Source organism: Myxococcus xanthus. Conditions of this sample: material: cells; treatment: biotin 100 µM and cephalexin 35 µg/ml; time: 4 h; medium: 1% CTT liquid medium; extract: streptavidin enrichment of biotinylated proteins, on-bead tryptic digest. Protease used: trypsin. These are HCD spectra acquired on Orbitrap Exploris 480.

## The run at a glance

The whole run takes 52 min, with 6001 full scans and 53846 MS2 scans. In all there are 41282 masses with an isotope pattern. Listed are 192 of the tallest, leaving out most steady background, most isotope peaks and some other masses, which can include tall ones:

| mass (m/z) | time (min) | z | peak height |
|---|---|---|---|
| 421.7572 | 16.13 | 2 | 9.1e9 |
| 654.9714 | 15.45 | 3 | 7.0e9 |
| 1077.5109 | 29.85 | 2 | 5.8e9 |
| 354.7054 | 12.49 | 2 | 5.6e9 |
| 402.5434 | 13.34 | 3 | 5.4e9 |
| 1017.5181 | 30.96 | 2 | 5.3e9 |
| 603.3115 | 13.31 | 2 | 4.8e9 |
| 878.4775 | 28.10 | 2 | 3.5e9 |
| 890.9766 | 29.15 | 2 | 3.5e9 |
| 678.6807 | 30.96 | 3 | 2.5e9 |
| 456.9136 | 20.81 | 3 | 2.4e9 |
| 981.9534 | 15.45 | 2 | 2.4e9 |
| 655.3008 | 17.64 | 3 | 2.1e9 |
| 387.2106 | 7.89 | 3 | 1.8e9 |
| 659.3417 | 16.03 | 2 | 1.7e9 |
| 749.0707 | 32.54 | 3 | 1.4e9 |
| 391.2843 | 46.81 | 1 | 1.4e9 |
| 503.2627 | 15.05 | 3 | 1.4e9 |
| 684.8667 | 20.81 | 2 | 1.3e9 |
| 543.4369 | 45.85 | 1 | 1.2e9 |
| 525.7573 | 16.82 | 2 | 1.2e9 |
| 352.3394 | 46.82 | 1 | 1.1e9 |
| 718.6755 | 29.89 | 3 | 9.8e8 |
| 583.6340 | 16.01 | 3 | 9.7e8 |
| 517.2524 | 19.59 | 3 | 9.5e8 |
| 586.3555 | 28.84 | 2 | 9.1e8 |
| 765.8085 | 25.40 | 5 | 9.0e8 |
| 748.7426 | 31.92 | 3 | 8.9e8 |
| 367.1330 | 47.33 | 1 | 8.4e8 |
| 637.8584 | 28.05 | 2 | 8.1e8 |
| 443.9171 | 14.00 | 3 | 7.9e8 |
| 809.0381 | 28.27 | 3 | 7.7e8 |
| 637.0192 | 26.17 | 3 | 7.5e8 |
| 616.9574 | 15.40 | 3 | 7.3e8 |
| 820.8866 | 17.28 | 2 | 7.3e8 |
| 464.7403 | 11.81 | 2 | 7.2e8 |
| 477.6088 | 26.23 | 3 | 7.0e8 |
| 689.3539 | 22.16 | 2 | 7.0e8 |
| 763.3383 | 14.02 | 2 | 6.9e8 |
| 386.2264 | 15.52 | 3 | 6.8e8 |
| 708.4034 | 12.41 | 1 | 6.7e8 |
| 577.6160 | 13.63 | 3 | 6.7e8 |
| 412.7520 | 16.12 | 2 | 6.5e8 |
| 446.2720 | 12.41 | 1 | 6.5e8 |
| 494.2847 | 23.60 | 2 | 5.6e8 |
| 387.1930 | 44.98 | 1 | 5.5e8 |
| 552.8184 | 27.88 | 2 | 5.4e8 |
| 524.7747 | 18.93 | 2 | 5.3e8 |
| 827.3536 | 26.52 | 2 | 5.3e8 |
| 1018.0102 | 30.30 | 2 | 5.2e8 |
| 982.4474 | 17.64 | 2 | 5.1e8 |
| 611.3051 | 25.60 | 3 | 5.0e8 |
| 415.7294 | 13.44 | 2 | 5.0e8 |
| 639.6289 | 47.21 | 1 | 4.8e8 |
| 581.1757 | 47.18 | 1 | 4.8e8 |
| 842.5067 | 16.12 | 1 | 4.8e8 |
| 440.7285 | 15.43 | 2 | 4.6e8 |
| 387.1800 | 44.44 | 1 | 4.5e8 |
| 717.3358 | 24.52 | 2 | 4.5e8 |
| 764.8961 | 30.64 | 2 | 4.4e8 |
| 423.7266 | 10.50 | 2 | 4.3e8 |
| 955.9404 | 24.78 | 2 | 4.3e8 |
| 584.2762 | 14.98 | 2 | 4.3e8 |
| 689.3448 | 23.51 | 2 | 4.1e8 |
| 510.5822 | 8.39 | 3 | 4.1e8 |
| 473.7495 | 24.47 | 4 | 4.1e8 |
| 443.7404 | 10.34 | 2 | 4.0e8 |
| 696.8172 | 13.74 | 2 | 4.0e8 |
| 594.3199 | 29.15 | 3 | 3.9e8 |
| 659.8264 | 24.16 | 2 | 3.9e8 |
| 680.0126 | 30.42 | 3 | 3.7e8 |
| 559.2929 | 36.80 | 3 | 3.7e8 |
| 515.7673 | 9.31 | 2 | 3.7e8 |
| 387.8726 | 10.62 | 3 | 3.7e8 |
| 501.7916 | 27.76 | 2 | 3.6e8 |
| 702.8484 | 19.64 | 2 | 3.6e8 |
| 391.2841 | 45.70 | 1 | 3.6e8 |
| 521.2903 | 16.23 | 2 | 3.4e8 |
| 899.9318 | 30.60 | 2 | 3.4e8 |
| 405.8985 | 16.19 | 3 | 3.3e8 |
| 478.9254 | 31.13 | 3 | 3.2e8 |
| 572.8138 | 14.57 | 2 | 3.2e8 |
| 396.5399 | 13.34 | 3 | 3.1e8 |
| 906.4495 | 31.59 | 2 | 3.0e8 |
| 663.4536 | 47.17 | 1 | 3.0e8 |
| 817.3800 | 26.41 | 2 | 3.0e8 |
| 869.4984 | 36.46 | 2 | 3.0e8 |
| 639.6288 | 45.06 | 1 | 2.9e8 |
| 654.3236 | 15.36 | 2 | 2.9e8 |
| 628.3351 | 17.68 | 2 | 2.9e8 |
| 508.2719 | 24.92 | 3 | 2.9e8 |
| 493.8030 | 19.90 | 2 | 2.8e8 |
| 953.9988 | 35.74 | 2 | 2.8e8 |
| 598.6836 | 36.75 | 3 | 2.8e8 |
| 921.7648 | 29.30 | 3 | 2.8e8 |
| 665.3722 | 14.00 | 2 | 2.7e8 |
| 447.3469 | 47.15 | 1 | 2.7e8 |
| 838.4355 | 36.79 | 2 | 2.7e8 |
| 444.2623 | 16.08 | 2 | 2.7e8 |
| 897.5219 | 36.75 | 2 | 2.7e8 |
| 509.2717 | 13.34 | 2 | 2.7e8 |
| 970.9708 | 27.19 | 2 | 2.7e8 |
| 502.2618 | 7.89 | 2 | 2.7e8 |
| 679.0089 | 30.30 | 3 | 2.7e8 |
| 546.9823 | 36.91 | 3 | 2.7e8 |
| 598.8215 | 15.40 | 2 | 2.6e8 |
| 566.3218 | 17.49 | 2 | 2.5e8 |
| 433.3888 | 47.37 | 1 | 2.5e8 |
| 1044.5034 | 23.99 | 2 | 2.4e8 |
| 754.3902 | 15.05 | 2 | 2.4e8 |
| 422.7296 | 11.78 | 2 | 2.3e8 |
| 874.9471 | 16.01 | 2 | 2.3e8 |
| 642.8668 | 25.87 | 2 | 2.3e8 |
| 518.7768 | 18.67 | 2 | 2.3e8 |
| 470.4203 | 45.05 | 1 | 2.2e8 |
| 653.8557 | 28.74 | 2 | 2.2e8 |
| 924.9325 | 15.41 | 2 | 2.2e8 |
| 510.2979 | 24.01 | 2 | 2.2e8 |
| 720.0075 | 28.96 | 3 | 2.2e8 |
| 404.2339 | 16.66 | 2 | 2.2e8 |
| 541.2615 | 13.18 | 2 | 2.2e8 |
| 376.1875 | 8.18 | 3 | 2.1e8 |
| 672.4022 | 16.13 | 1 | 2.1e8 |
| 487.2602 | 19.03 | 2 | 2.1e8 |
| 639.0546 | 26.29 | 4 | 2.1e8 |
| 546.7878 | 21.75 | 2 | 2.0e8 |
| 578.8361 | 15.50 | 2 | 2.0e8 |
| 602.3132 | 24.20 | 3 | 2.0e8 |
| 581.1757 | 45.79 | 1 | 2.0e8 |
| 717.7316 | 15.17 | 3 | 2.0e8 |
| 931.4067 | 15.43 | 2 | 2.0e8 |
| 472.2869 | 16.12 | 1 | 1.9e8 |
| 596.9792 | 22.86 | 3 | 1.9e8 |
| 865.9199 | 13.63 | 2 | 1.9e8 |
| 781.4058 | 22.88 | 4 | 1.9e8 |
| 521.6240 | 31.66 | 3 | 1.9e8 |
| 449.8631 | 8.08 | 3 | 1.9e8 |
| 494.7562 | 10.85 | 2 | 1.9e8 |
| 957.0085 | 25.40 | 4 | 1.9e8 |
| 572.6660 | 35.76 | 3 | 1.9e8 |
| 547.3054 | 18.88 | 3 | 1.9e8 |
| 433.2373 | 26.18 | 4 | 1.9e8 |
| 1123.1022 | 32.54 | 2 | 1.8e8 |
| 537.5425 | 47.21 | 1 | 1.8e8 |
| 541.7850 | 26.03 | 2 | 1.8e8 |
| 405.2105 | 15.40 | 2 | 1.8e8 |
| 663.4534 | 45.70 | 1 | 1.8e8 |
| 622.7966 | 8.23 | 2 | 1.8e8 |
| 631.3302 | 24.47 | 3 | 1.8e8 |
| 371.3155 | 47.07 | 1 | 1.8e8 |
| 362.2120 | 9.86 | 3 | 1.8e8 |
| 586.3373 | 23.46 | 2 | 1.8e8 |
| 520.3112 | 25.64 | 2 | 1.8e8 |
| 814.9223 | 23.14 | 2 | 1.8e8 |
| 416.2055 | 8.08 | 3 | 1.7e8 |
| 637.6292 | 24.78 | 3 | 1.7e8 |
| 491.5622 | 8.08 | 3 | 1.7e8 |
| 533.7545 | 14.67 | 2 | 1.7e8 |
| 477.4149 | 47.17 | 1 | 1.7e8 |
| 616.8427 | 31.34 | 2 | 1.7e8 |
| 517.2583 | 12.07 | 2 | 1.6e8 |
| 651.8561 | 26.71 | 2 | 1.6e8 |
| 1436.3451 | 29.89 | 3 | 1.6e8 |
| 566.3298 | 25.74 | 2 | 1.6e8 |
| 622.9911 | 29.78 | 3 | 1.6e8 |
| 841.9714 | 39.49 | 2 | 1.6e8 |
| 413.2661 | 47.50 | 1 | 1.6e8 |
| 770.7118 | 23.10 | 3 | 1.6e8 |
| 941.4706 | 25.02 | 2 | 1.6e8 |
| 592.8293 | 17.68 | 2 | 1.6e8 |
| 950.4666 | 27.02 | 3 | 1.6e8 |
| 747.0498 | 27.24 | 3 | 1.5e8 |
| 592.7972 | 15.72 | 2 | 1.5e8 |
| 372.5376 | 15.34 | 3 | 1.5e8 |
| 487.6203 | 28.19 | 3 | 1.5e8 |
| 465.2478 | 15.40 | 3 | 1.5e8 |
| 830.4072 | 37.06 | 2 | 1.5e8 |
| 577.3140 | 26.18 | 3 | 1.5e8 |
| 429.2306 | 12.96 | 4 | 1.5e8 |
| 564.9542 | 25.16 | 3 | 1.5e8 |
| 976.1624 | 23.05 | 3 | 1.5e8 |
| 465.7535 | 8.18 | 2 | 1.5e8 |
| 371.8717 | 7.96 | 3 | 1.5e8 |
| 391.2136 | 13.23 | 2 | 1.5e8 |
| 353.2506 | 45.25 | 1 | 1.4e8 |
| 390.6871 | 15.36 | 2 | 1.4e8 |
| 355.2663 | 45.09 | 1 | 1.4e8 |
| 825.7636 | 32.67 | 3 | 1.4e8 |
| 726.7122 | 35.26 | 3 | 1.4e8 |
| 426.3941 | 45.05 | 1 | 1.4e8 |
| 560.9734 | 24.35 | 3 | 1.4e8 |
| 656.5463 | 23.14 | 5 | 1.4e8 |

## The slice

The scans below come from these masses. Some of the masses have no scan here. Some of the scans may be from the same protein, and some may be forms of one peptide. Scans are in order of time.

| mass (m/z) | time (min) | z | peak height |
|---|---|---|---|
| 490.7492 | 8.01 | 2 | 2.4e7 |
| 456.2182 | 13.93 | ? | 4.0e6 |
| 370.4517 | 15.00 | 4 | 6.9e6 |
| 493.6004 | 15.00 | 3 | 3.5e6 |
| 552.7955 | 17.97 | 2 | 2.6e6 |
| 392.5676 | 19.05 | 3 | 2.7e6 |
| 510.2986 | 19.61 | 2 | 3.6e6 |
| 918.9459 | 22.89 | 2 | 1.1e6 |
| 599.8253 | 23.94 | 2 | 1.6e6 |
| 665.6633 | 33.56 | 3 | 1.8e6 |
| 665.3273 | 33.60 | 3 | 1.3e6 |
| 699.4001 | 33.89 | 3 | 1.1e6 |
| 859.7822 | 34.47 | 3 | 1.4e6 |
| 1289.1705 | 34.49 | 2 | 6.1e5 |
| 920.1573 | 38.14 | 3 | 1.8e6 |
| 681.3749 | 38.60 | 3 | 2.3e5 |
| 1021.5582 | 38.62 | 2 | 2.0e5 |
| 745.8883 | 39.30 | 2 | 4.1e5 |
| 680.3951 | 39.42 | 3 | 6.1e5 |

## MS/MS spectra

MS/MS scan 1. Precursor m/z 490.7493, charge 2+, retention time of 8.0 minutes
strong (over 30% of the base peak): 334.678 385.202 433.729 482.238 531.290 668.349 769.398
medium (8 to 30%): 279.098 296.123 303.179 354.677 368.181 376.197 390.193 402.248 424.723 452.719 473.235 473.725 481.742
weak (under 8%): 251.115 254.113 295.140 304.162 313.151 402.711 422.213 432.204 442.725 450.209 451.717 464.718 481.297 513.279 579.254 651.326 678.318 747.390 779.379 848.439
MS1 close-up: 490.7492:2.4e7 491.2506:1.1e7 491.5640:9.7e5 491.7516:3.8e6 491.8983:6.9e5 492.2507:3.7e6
Peak annotations:
  295.140 b3-H2O
  296.123 b3-NH3
  303.179 y3
  313.151 b3
  334.678 y6(2+)
  376.197 y7-H2O(2+)
  385.202 y7(2+)
  402.248 y4
  422.213 a4
  424.723 y8-H2O(2+)
  432.204 b4-H2O
  433.729 y8(2+)
  450.209 b4
  481.742 precursor-H2O(2+)
  482.238 precursor-NH3(2+)
  513.279 y5-H2O
  531.290 y5
  579.254 b5
  651.326 y6-NH3
  668.349 y6
  678.318 b6
  769.398 y7
  848.439 y8-H2O
Candidate: NPTHEVAGR
Chance of being right: 0.99
Alternative assignments: none

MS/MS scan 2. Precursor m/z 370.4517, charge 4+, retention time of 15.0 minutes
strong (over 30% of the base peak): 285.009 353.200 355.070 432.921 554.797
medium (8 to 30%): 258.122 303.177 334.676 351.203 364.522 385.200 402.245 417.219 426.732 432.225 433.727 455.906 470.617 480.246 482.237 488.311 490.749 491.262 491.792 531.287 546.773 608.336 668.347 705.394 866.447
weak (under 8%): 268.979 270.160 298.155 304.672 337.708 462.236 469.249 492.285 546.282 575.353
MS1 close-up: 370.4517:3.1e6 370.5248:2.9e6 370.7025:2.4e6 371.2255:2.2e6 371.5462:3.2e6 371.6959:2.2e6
Relative to scan 1, the neutral mass is about 498.29 Da heavier. Shared peaks include that scan's y3, y4, y5, y6, y6(2+), y7(2+) and y8(2+).
Peak annotations:
  258.122 AW internal
  303.177 y3
  334.676 y6(2+)
  353.200 b3-H2O
  385.200 y7(2+)
  402.245 y4
  432.225 y11(3+)
  433.727 y8(2+)
  455.906 y12(3+)
  482.237 y9-NH3(2+)
  490.749 y9(2+)
  531.287 y5
  546.282 y10-NH3(2+)
  554.797 y10(2+)
  668.347 y6
  866.447 y8
Candidate: IAWKNPTHEVAGR
Chance of being right: 0.99
Alternative assignments: none
Probably co-isolated: QEFPKEFGK (3+, m/z 370.53): y3 351.203, y4 480.246, y5 608.336, y6 705.394

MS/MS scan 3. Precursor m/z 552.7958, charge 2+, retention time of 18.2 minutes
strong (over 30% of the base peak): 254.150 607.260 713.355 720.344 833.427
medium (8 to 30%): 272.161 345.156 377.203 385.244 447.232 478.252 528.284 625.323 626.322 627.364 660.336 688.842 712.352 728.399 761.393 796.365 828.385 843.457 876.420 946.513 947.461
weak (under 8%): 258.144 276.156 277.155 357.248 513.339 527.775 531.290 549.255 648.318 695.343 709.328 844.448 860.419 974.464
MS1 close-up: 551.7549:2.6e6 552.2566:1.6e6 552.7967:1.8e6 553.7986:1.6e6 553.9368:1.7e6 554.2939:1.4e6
Peak annotations:
  254.150 b3-H2O
  272.161 b3
  357.248 a4
  385.244 b4
  447.232 y4
  607.260 y5
  720.344 y6
  833.427 y7
  946.513 y8
Candidate: ASLLLC[+57.0215]GNTR
Chance of being right: 0.99
Alternative assignments: none
Probably co-isolated: EGGFSFTTEK (2+, m/z 551.75): y2 276.156, y3 377.203, y4 478.252, y5 625.323, y6 712.352

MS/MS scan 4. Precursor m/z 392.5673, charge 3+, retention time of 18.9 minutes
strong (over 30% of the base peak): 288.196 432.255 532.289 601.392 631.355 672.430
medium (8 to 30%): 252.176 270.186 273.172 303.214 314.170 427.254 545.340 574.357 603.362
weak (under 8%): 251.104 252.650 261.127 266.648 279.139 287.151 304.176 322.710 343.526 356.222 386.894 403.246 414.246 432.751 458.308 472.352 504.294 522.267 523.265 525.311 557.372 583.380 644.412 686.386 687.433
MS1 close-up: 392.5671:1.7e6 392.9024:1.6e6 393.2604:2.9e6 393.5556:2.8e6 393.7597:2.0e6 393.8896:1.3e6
Peak annotations:
  266.648 b4(2+)
  273.172 y4(2+)
  287.151 b2-NH3
  303.214 y2
  304.176 b2
  322.710 y5(2+)
  386.894 precursor-NH3(3+)
  403.246 b3
  414.246 y3-H2O
  432.255 y3
  504.294 a4
  532.289 b4
  545.340 y4
  603.362 a5
  631.355 b5
  644.412 y5
Candidate: FRVEVLEKR
Chance of being right: 0.99
Alternative assignments: none

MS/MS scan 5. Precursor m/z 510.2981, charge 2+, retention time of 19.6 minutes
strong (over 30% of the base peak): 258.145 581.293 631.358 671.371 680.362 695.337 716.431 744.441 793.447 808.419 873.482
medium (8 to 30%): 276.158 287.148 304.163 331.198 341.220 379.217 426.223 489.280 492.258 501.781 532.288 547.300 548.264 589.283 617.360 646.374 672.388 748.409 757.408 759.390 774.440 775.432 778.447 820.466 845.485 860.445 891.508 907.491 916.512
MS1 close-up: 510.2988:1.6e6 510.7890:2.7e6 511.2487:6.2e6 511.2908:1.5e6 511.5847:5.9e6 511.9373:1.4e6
Against scan 4, this peptide measures about 156.10 Da lighter. Shared peaks include scan 4's b4 and b5. Moved by the same mass: scan 4's y3 to 276.158 (y2 here).
Peak annotations:
  258.145 y2-H2O
  276.158 y2
  287.148 b2-NH3
  501.781 precursor-NH3(2+)
  532.288 b4
  617.360 y5
  631.358 b5
  716.431 y6
  744.441 b6
  845.485 a7
  873.482 b7
Candidate: FRVEVLEK
Chance of being right: 0.99
Alternative assignments: none
Probably co-isolated: NLLVSYSPK (2+, m/z 510.79): y3 331.198, b3 341.220, y5 581.293, y6 680.362, y7 793.447

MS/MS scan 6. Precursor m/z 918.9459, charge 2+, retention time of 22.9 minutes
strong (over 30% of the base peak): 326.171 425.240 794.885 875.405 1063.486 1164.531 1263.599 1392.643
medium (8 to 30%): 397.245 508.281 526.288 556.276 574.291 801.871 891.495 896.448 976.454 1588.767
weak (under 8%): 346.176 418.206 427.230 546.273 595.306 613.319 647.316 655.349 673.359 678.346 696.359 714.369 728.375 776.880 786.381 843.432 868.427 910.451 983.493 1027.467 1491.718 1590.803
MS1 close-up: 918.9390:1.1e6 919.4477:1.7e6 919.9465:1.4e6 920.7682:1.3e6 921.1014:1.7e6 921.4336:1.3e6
Peak annotations:
  326.171 PVE internal
  346.176 b3
  418.206 y3
  425.240 PVEV internal
  427.230 b4-H2O
  526.288 PVEVT internal
  546.273 y5
  556.276 b5-H2O
  574.291 b5
  613.319 PVEVTS internal
  647.316 y6
  655.349 b6-H2O
  673.359 b6
  786.381 y15-NH3(2+)
  794.885 y15(2+)
  843.432 b8-H2O
  868.427 y16(2+)
  875.405 y8
  976.454 y9
  1063.486 y10
  1164.531 y11
  1263.599 y12
  1392.643 y13
  1491.718 y14
  1588.767 y15
Candidate: TFPVEVTSTPMTGANER
Chance of being right: 0.99
Alternative assignments: none

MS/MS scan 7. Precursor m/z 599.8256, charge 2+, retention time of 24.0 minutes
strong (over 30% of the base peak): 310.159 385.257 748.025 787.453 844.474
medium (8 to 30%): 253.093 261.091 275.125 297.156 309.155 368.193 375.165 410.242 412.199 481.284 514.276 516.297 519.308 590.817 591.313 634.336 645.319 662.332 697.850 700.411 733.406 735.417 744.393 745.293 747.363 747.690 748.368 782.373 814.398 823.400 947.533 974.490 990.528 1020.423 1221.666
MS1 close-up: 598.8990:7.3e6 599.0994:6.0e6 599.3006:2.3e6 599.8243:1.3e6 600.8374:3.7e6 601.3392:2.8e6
Peak annotations:
  385.257 y3
  412.199 b2
  516.297 y4
  590.817 precursor-H2O(2+)
  591.313 precursor-NH3(2+)
  787.453 y7
  814.398 b6
  844.474 y8
Candidate: K[+226.0776]GSALMPLR
Chance of being right: 0.90
Alternative assignments: none

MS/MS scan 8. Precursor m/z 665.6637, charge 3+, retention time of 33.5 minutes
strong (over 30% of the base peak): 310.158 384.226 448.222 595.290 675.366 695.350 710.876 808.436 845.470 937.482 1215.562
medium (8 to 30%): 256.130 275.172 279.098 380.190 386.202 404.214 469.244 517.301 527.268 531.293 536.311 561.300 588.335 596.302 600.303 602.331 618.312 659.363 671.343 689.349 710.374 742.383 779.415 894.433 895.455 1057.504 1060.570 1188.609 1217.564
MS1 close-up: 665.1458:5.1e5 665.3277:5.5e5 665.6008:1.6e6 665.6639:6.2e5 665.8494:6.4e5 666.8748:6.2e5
Peak annotations:
  380.190 b3
  384.226 y4-CH4SO
  448.222 y4
  469.244 b8(2+)
  531.293 y5-CH4SO
  595.290 y5
  602.331 y6-CH4SO
  695.350 b6
  779.415 y7
  808.436 b7
  894.433 y8
  937.482 b8
  1057.504 y9
  1215.562 b10
Candidate: IHEPFALEYDLAFPGM[+15.9949]K picked at isotope +1
Chance of being right: 0.65
Alternative assignments: IHEPFALEYDLAFP[+15.9949]GMK picked at isotope +1 (prob. 0.35)
These differ only in where the modification sits.

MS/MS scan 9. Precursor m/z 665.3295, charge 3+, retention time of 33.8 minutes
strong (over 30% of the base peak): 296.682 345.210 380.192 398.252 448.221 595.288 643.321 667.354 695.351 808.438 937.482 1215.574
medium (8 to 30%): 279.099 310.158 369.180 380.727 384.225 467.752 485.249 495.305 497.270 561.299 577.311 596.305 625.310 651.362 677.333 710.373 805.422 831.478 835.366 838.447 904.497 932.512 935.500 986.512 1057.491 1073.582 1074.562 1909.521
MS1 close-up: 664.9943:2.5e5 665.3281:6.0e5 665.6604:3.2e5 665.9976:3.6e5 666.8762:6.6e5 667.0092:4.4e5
Peak annotations:
  380.192 b3
  384.225 y4-CH4SO
  448.221 y4
  595.288 y5
  667.354 a6
  677.333 b6-H2O
  695.351 b6
  808.438 b7
  937.482 b8
  1057.491 y9
  1215.574 b10
Candidate: IHEPFALEYDLAFPGM[+15.9949]K
Chance of being right: 0.90
Alternative assignments: none

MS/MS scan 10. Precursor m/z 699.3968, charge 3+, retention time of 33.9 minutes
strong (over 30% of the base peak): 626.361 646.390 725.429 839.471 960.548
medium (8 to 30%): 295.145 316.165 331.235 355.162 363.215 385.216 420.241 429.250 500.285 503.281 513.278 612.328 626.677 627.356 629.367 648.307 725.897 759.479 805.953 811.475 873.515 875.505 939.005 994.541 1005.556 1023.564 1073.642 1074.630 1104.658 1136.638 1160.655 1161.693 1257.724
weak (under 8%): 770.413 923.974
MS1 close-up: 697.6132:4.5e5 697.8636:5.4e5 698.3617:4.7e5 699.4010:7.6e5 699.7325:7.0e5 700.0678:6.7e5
Peak annotations:
  316.165 PAF internal
  331.235 y3
  363.215 b6(2+)
  385.216 b3
  420.241 b7(2+)
  429.250 LPAF internal
  500.285 PAFLA internal
  503.281 b9-H2O(2+)
  513.278 b4
  626.361 b5
  629.367 y12(2+)
  646.390 y6
  725.429 b6
  725.897 b13(2+)
  759.479 y7
  811.475 a7
  839.471 b7
  873.515 y8
  960.548 y9
  1005.556 b9-H2O
  1023.564 b9
  1073.642 y10
  1136.638 b10
  1160.655 y11
  1257.724 y12
Candidate: RVEQLVNPSLSNLPAFLAK
Chance of being right: 0.99
Alternative assignments: none

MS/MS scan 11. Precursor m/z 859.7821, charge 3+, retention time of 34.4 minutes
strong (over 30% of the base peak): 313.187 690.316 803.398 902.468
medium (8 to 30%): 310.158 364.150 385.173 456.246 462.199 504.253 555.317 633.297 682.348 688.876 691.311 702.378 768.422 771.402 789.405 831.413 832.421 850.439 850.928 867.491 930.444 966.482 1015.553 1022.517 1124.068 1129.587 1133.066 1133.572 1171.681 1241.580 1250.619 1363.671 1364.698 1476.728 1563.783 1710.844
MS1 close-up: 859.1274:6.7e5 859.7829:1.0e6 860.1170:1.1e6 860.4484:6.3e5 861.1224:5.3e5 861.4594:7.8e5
Peak annotations:
  313.187 b3
  456.246 PGTSL internal
  462.199 PSYN internal
  504.253 y5
  555.317 PGTSLV internal
  633.297 y6
  690.316 y7
  768.422 b8
  803.398 y8
  867.491 b9
  902.468 y9
  1015.553 y10
  1124.068 y22-H2O(2+)
  1129.587 y11
  1133.066 y22(2+)
  1133.572 y22(2+) isotope
  1476.728 y14
  1563.783 y15
  1710.844 y16
Candidate: NVVPGTSLVFSPSYNLVLGENGTGR
Chance of being right: 0.99
Alternative assignments: none

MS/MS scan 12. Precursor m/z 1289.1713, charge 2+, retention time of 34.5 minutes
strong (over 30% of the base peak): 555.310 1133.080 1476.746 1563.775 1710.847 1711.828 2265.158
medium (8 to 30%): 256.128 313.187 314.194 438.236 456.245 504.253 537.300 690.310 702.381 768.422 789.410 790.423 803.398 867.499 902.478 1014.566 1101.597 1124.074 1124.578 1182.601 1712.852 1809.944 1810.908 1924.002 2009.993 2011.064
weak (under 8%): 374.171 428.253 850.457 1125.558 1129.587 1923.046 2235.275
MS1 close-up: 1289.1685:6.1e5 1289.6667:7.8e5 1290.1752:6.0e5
The same neutral mass as scan 11, at another charge and at about the same time. Shared peaks include scan 11's y7, y8, y9, y11, y14, y15, y16 and y22(2+).
Peak annotations:
  256.128 PGT internal
  313.187 b3
  456.245 PGTSL internal
  504.253 y5
  555.310 PGTSLV internal
  690.310 y7
  768.422 b8
  803.398 y8
  850.457 b9-NH3
  867.499 b9
  902.478 y9
  1014.566 b10
  1101.597 b11
  1124.074 y22-H2O(2+)
  1124.578 y22-NH3(2+)
  1129.587 y11
  1133.080 y22(2+)
  1182.601 y23(2+)
  1476.746 y14
  1563.775 y15
  1710.847 y16
  1809.944 y17
  2009.993 y19
  2265.158 y22
Candidate: NVVPGTSLVFSPSYNLVLGENGTGR
Chance of being right: 0.99
Alternative assignments: none

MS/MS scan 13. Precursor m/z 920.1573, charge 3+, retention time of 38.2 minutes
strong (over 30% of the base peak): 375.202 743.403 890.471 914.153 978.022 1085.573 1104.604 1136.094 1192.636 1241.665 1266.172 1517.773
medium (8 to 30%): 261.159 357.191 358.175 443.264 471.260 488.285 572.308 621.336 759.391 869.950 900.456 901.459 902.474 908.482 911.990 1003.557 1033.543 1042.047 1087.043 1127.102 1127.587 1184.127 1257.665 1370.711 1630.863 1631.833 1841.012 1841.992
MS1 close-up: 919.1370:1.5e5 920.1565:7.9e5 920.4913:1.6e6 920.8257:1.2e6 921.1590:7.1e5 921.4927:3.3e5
Peak annotations:
  261.159 FL internal
  357.191 b3-H2O
  358.175 b3-NH3
  375.202 b3
  471.260 b4-NH3
  488.285 b4
  572.308 b5-NH3
  621.336 y11(2+)
  743.403 y7
  759.391 y13(2+)
  869.950 b15-NH3(2+)
  890.471 y8
  900.456 b8-H2O
  901.459 b8-H2O isotope
  911.990 y16-H2O(2+)
  914.153 precursor-H2O(3+)
  978.022 y17(2+)
  1003.557 y9
  1033.543 y18-NH3(2+)
  1042.047 y18(2+)
  1085.573 y19(2+)
  1104.604 y10
  1127.102 b20-H2O(2+)
  1127.587 b20-NH3(2+)
  1136.094 b20(2+)
  1184.127 y21-NH3(2+)
  1192.636 y21(2+)
  1257.665 y22-NH3(2+)
  1266.172 y22(2+)
  1370.711 y12
  1630.863 y14
  1841.012 y16
Candidate: QVFLTSQNPLLFEHTLFPSAEALR
Chance of being right: 0.99
Alternative assignments: none

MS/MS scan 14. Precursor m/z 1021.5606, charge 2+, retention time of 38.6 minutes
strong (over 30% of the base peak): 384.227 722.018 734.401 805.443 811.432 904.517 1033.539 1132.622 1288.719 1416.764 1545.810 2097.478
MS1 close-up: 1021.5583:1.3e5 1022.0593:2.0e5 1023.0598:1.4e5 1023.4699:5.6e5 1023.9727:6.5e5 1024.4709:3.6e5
Peak annotations:
  384.227 b4
  734.401 y6
  805.443 y7
  811.432 b8
  904.517 y8
  1033.539 y9
  1132.622 y10
  1288.719 y12
  1416.764 y13
  1545.810 y14
Candidate: AAQLLEQGVVEVAPLAFMR
Chance of being right: 0.99
Alternative assignments: none

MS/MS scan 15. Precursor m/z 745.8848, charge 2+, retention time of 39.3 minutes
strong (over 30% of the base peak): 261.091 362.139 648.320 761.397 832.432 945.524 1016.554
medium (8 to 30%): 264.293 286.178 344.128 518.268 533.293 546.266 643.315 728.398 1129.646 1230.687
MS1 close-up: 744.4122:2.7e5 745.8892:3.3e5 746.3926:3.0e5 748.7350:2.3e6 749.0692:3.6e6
Peak annotations:
  261.091 b2
  286.178 TLA internal
  344.128 b3-H2O
  362.139 b3
  518.268 a5
  533.293 y4
  546.266 b5
  648.320 y5
  761.397 y6
  832.432 y7
  945.524 y8
  1016.554 y9
  1129.646 y10
  1230.687 y11
Candidate: METLALALDMLNR
Chance of being right: 0.90
Alternative assignments: none

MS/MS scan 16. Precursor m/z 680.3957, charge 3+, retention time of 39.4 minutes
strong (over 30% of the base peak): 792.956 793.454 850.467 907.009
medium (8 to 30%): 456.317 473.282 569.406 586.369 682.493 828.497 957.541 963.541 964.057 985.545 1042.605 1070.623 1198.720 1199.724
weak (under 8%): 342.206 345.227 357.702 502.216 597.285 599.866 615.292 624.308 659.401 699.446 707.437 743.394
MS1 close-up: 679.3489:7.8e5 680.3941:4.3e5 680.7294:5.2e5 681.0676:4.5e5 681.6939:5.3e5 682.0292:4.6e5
Peak annotations:
  342.206 LID internal
  345.227 y3
  456.317 TLKL internal
  473.282 y4
  586.369 y5
  599.866 y10(2+)
  792.956 y14(2+)
  793.454 y14(2+) isotope
  828.497 y7
  850.467 y15(2+)
  907.009 y16(2+)
  957.541 y8
  1070.623 y9
  1198.720 y10
Candidate: ILIDGDTLKLEEILQVAR
Chance of being right: 0.99
Alternative assignments: none

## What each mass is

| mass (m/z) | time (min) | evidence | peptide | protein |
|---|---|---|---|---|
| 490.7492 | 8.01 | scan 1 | NPTHEVAGR | Uncharacterized protein (Q1CZ44) |
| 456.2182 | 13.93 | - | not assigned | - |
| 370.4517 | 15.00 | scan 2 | IAWKNPTHEVAGR | Uncharacterized protein (Q1CZ44) |
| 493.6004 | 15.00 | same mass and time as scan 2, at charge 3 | IAWKNPTHEVAGR | Uncharacterized protein (Q1CZ44) |
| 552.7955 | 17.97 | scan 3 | ASLLLC[+57.0215]GNTR | Uncharacterized protein (Q1CZ44) |
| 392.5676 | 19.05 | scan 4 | FRVEVLEKR | Uncharacterized protein (Q1CZ44) |
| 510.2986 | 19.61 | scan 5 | FRVEVLEK | Uncharacterized protein (Q1CZ44) |
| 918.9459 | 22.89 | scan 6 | TFPVEVTSTPMTGANER | Lipoprotein (A0A7Y4IME5) |
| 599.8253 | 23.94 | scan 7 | K[+226.0776]GSALMPLR | Uncharacterized protein (Q1CZ44) |
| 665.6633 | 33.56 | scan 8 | IHEPFALEYDLAFPGM[+15.9949]K picked at isotope +1 (site uncertain) | Uncharacterized protein (Q1CZ44) |
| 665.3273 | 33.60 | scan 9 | IHEPFALEYDLAFPGM[+15.9949]K | Uncharacterized protein (Q1CZ44) |
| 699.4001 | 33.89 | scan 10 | RVEQLVNPSLSNLPAFLAK | hutH |
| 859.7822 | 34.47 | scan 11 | NVVPGTSLVFSPSYNLVLGENGTGR | Uncharacterized protein (Q1CZ44) |
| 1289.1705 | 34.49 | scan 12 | NVVPGTSLVFSPSYNLVLGENGTGR | Uncharacterized protein (Q1CZ44) |
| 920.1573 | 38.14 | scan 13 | QVFLTSQNPLLFEHTLFPSAEALR | Uncharacterized protein (Q1CZ44) |
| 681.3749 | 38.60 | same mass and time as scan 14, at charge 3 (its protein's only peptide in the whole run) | AAQLLEQGVVEVAPLAFMR | PhoH-like protein (A0A7Y4IFQ6) (rests on one peptide) |
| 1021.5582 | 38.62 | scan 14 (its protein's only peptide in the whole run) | AAQLLEQGVVEVAPLAFMR | PhoH-like protein (A0A7Y4IFQ6) (rests on one peptide) |
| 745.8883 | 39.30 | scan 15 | METLALALDMLNR | hutH |
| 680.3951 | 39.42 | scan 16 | ILIDGDTLKLEEILQVAR | hutH |

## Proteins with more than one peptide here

- Scans 1, 2, 3, 4, 5, 7, 8, 9, 11, 12 and 13: 9 peptides of Uncharacterized protein (MXAN_6198, Q1CZ44). These scans cover residues 54-78, 97-113, 135-143, 313-321, 397-430 and 437-449 of its 471 residues.
- Scans 10, 15 and 16: 3 peptides of Histidine ammonia-lyase (hutH, Q1D6R1). These scans cover residues 6-23, 119-131 and 357-375 of its 508 residues.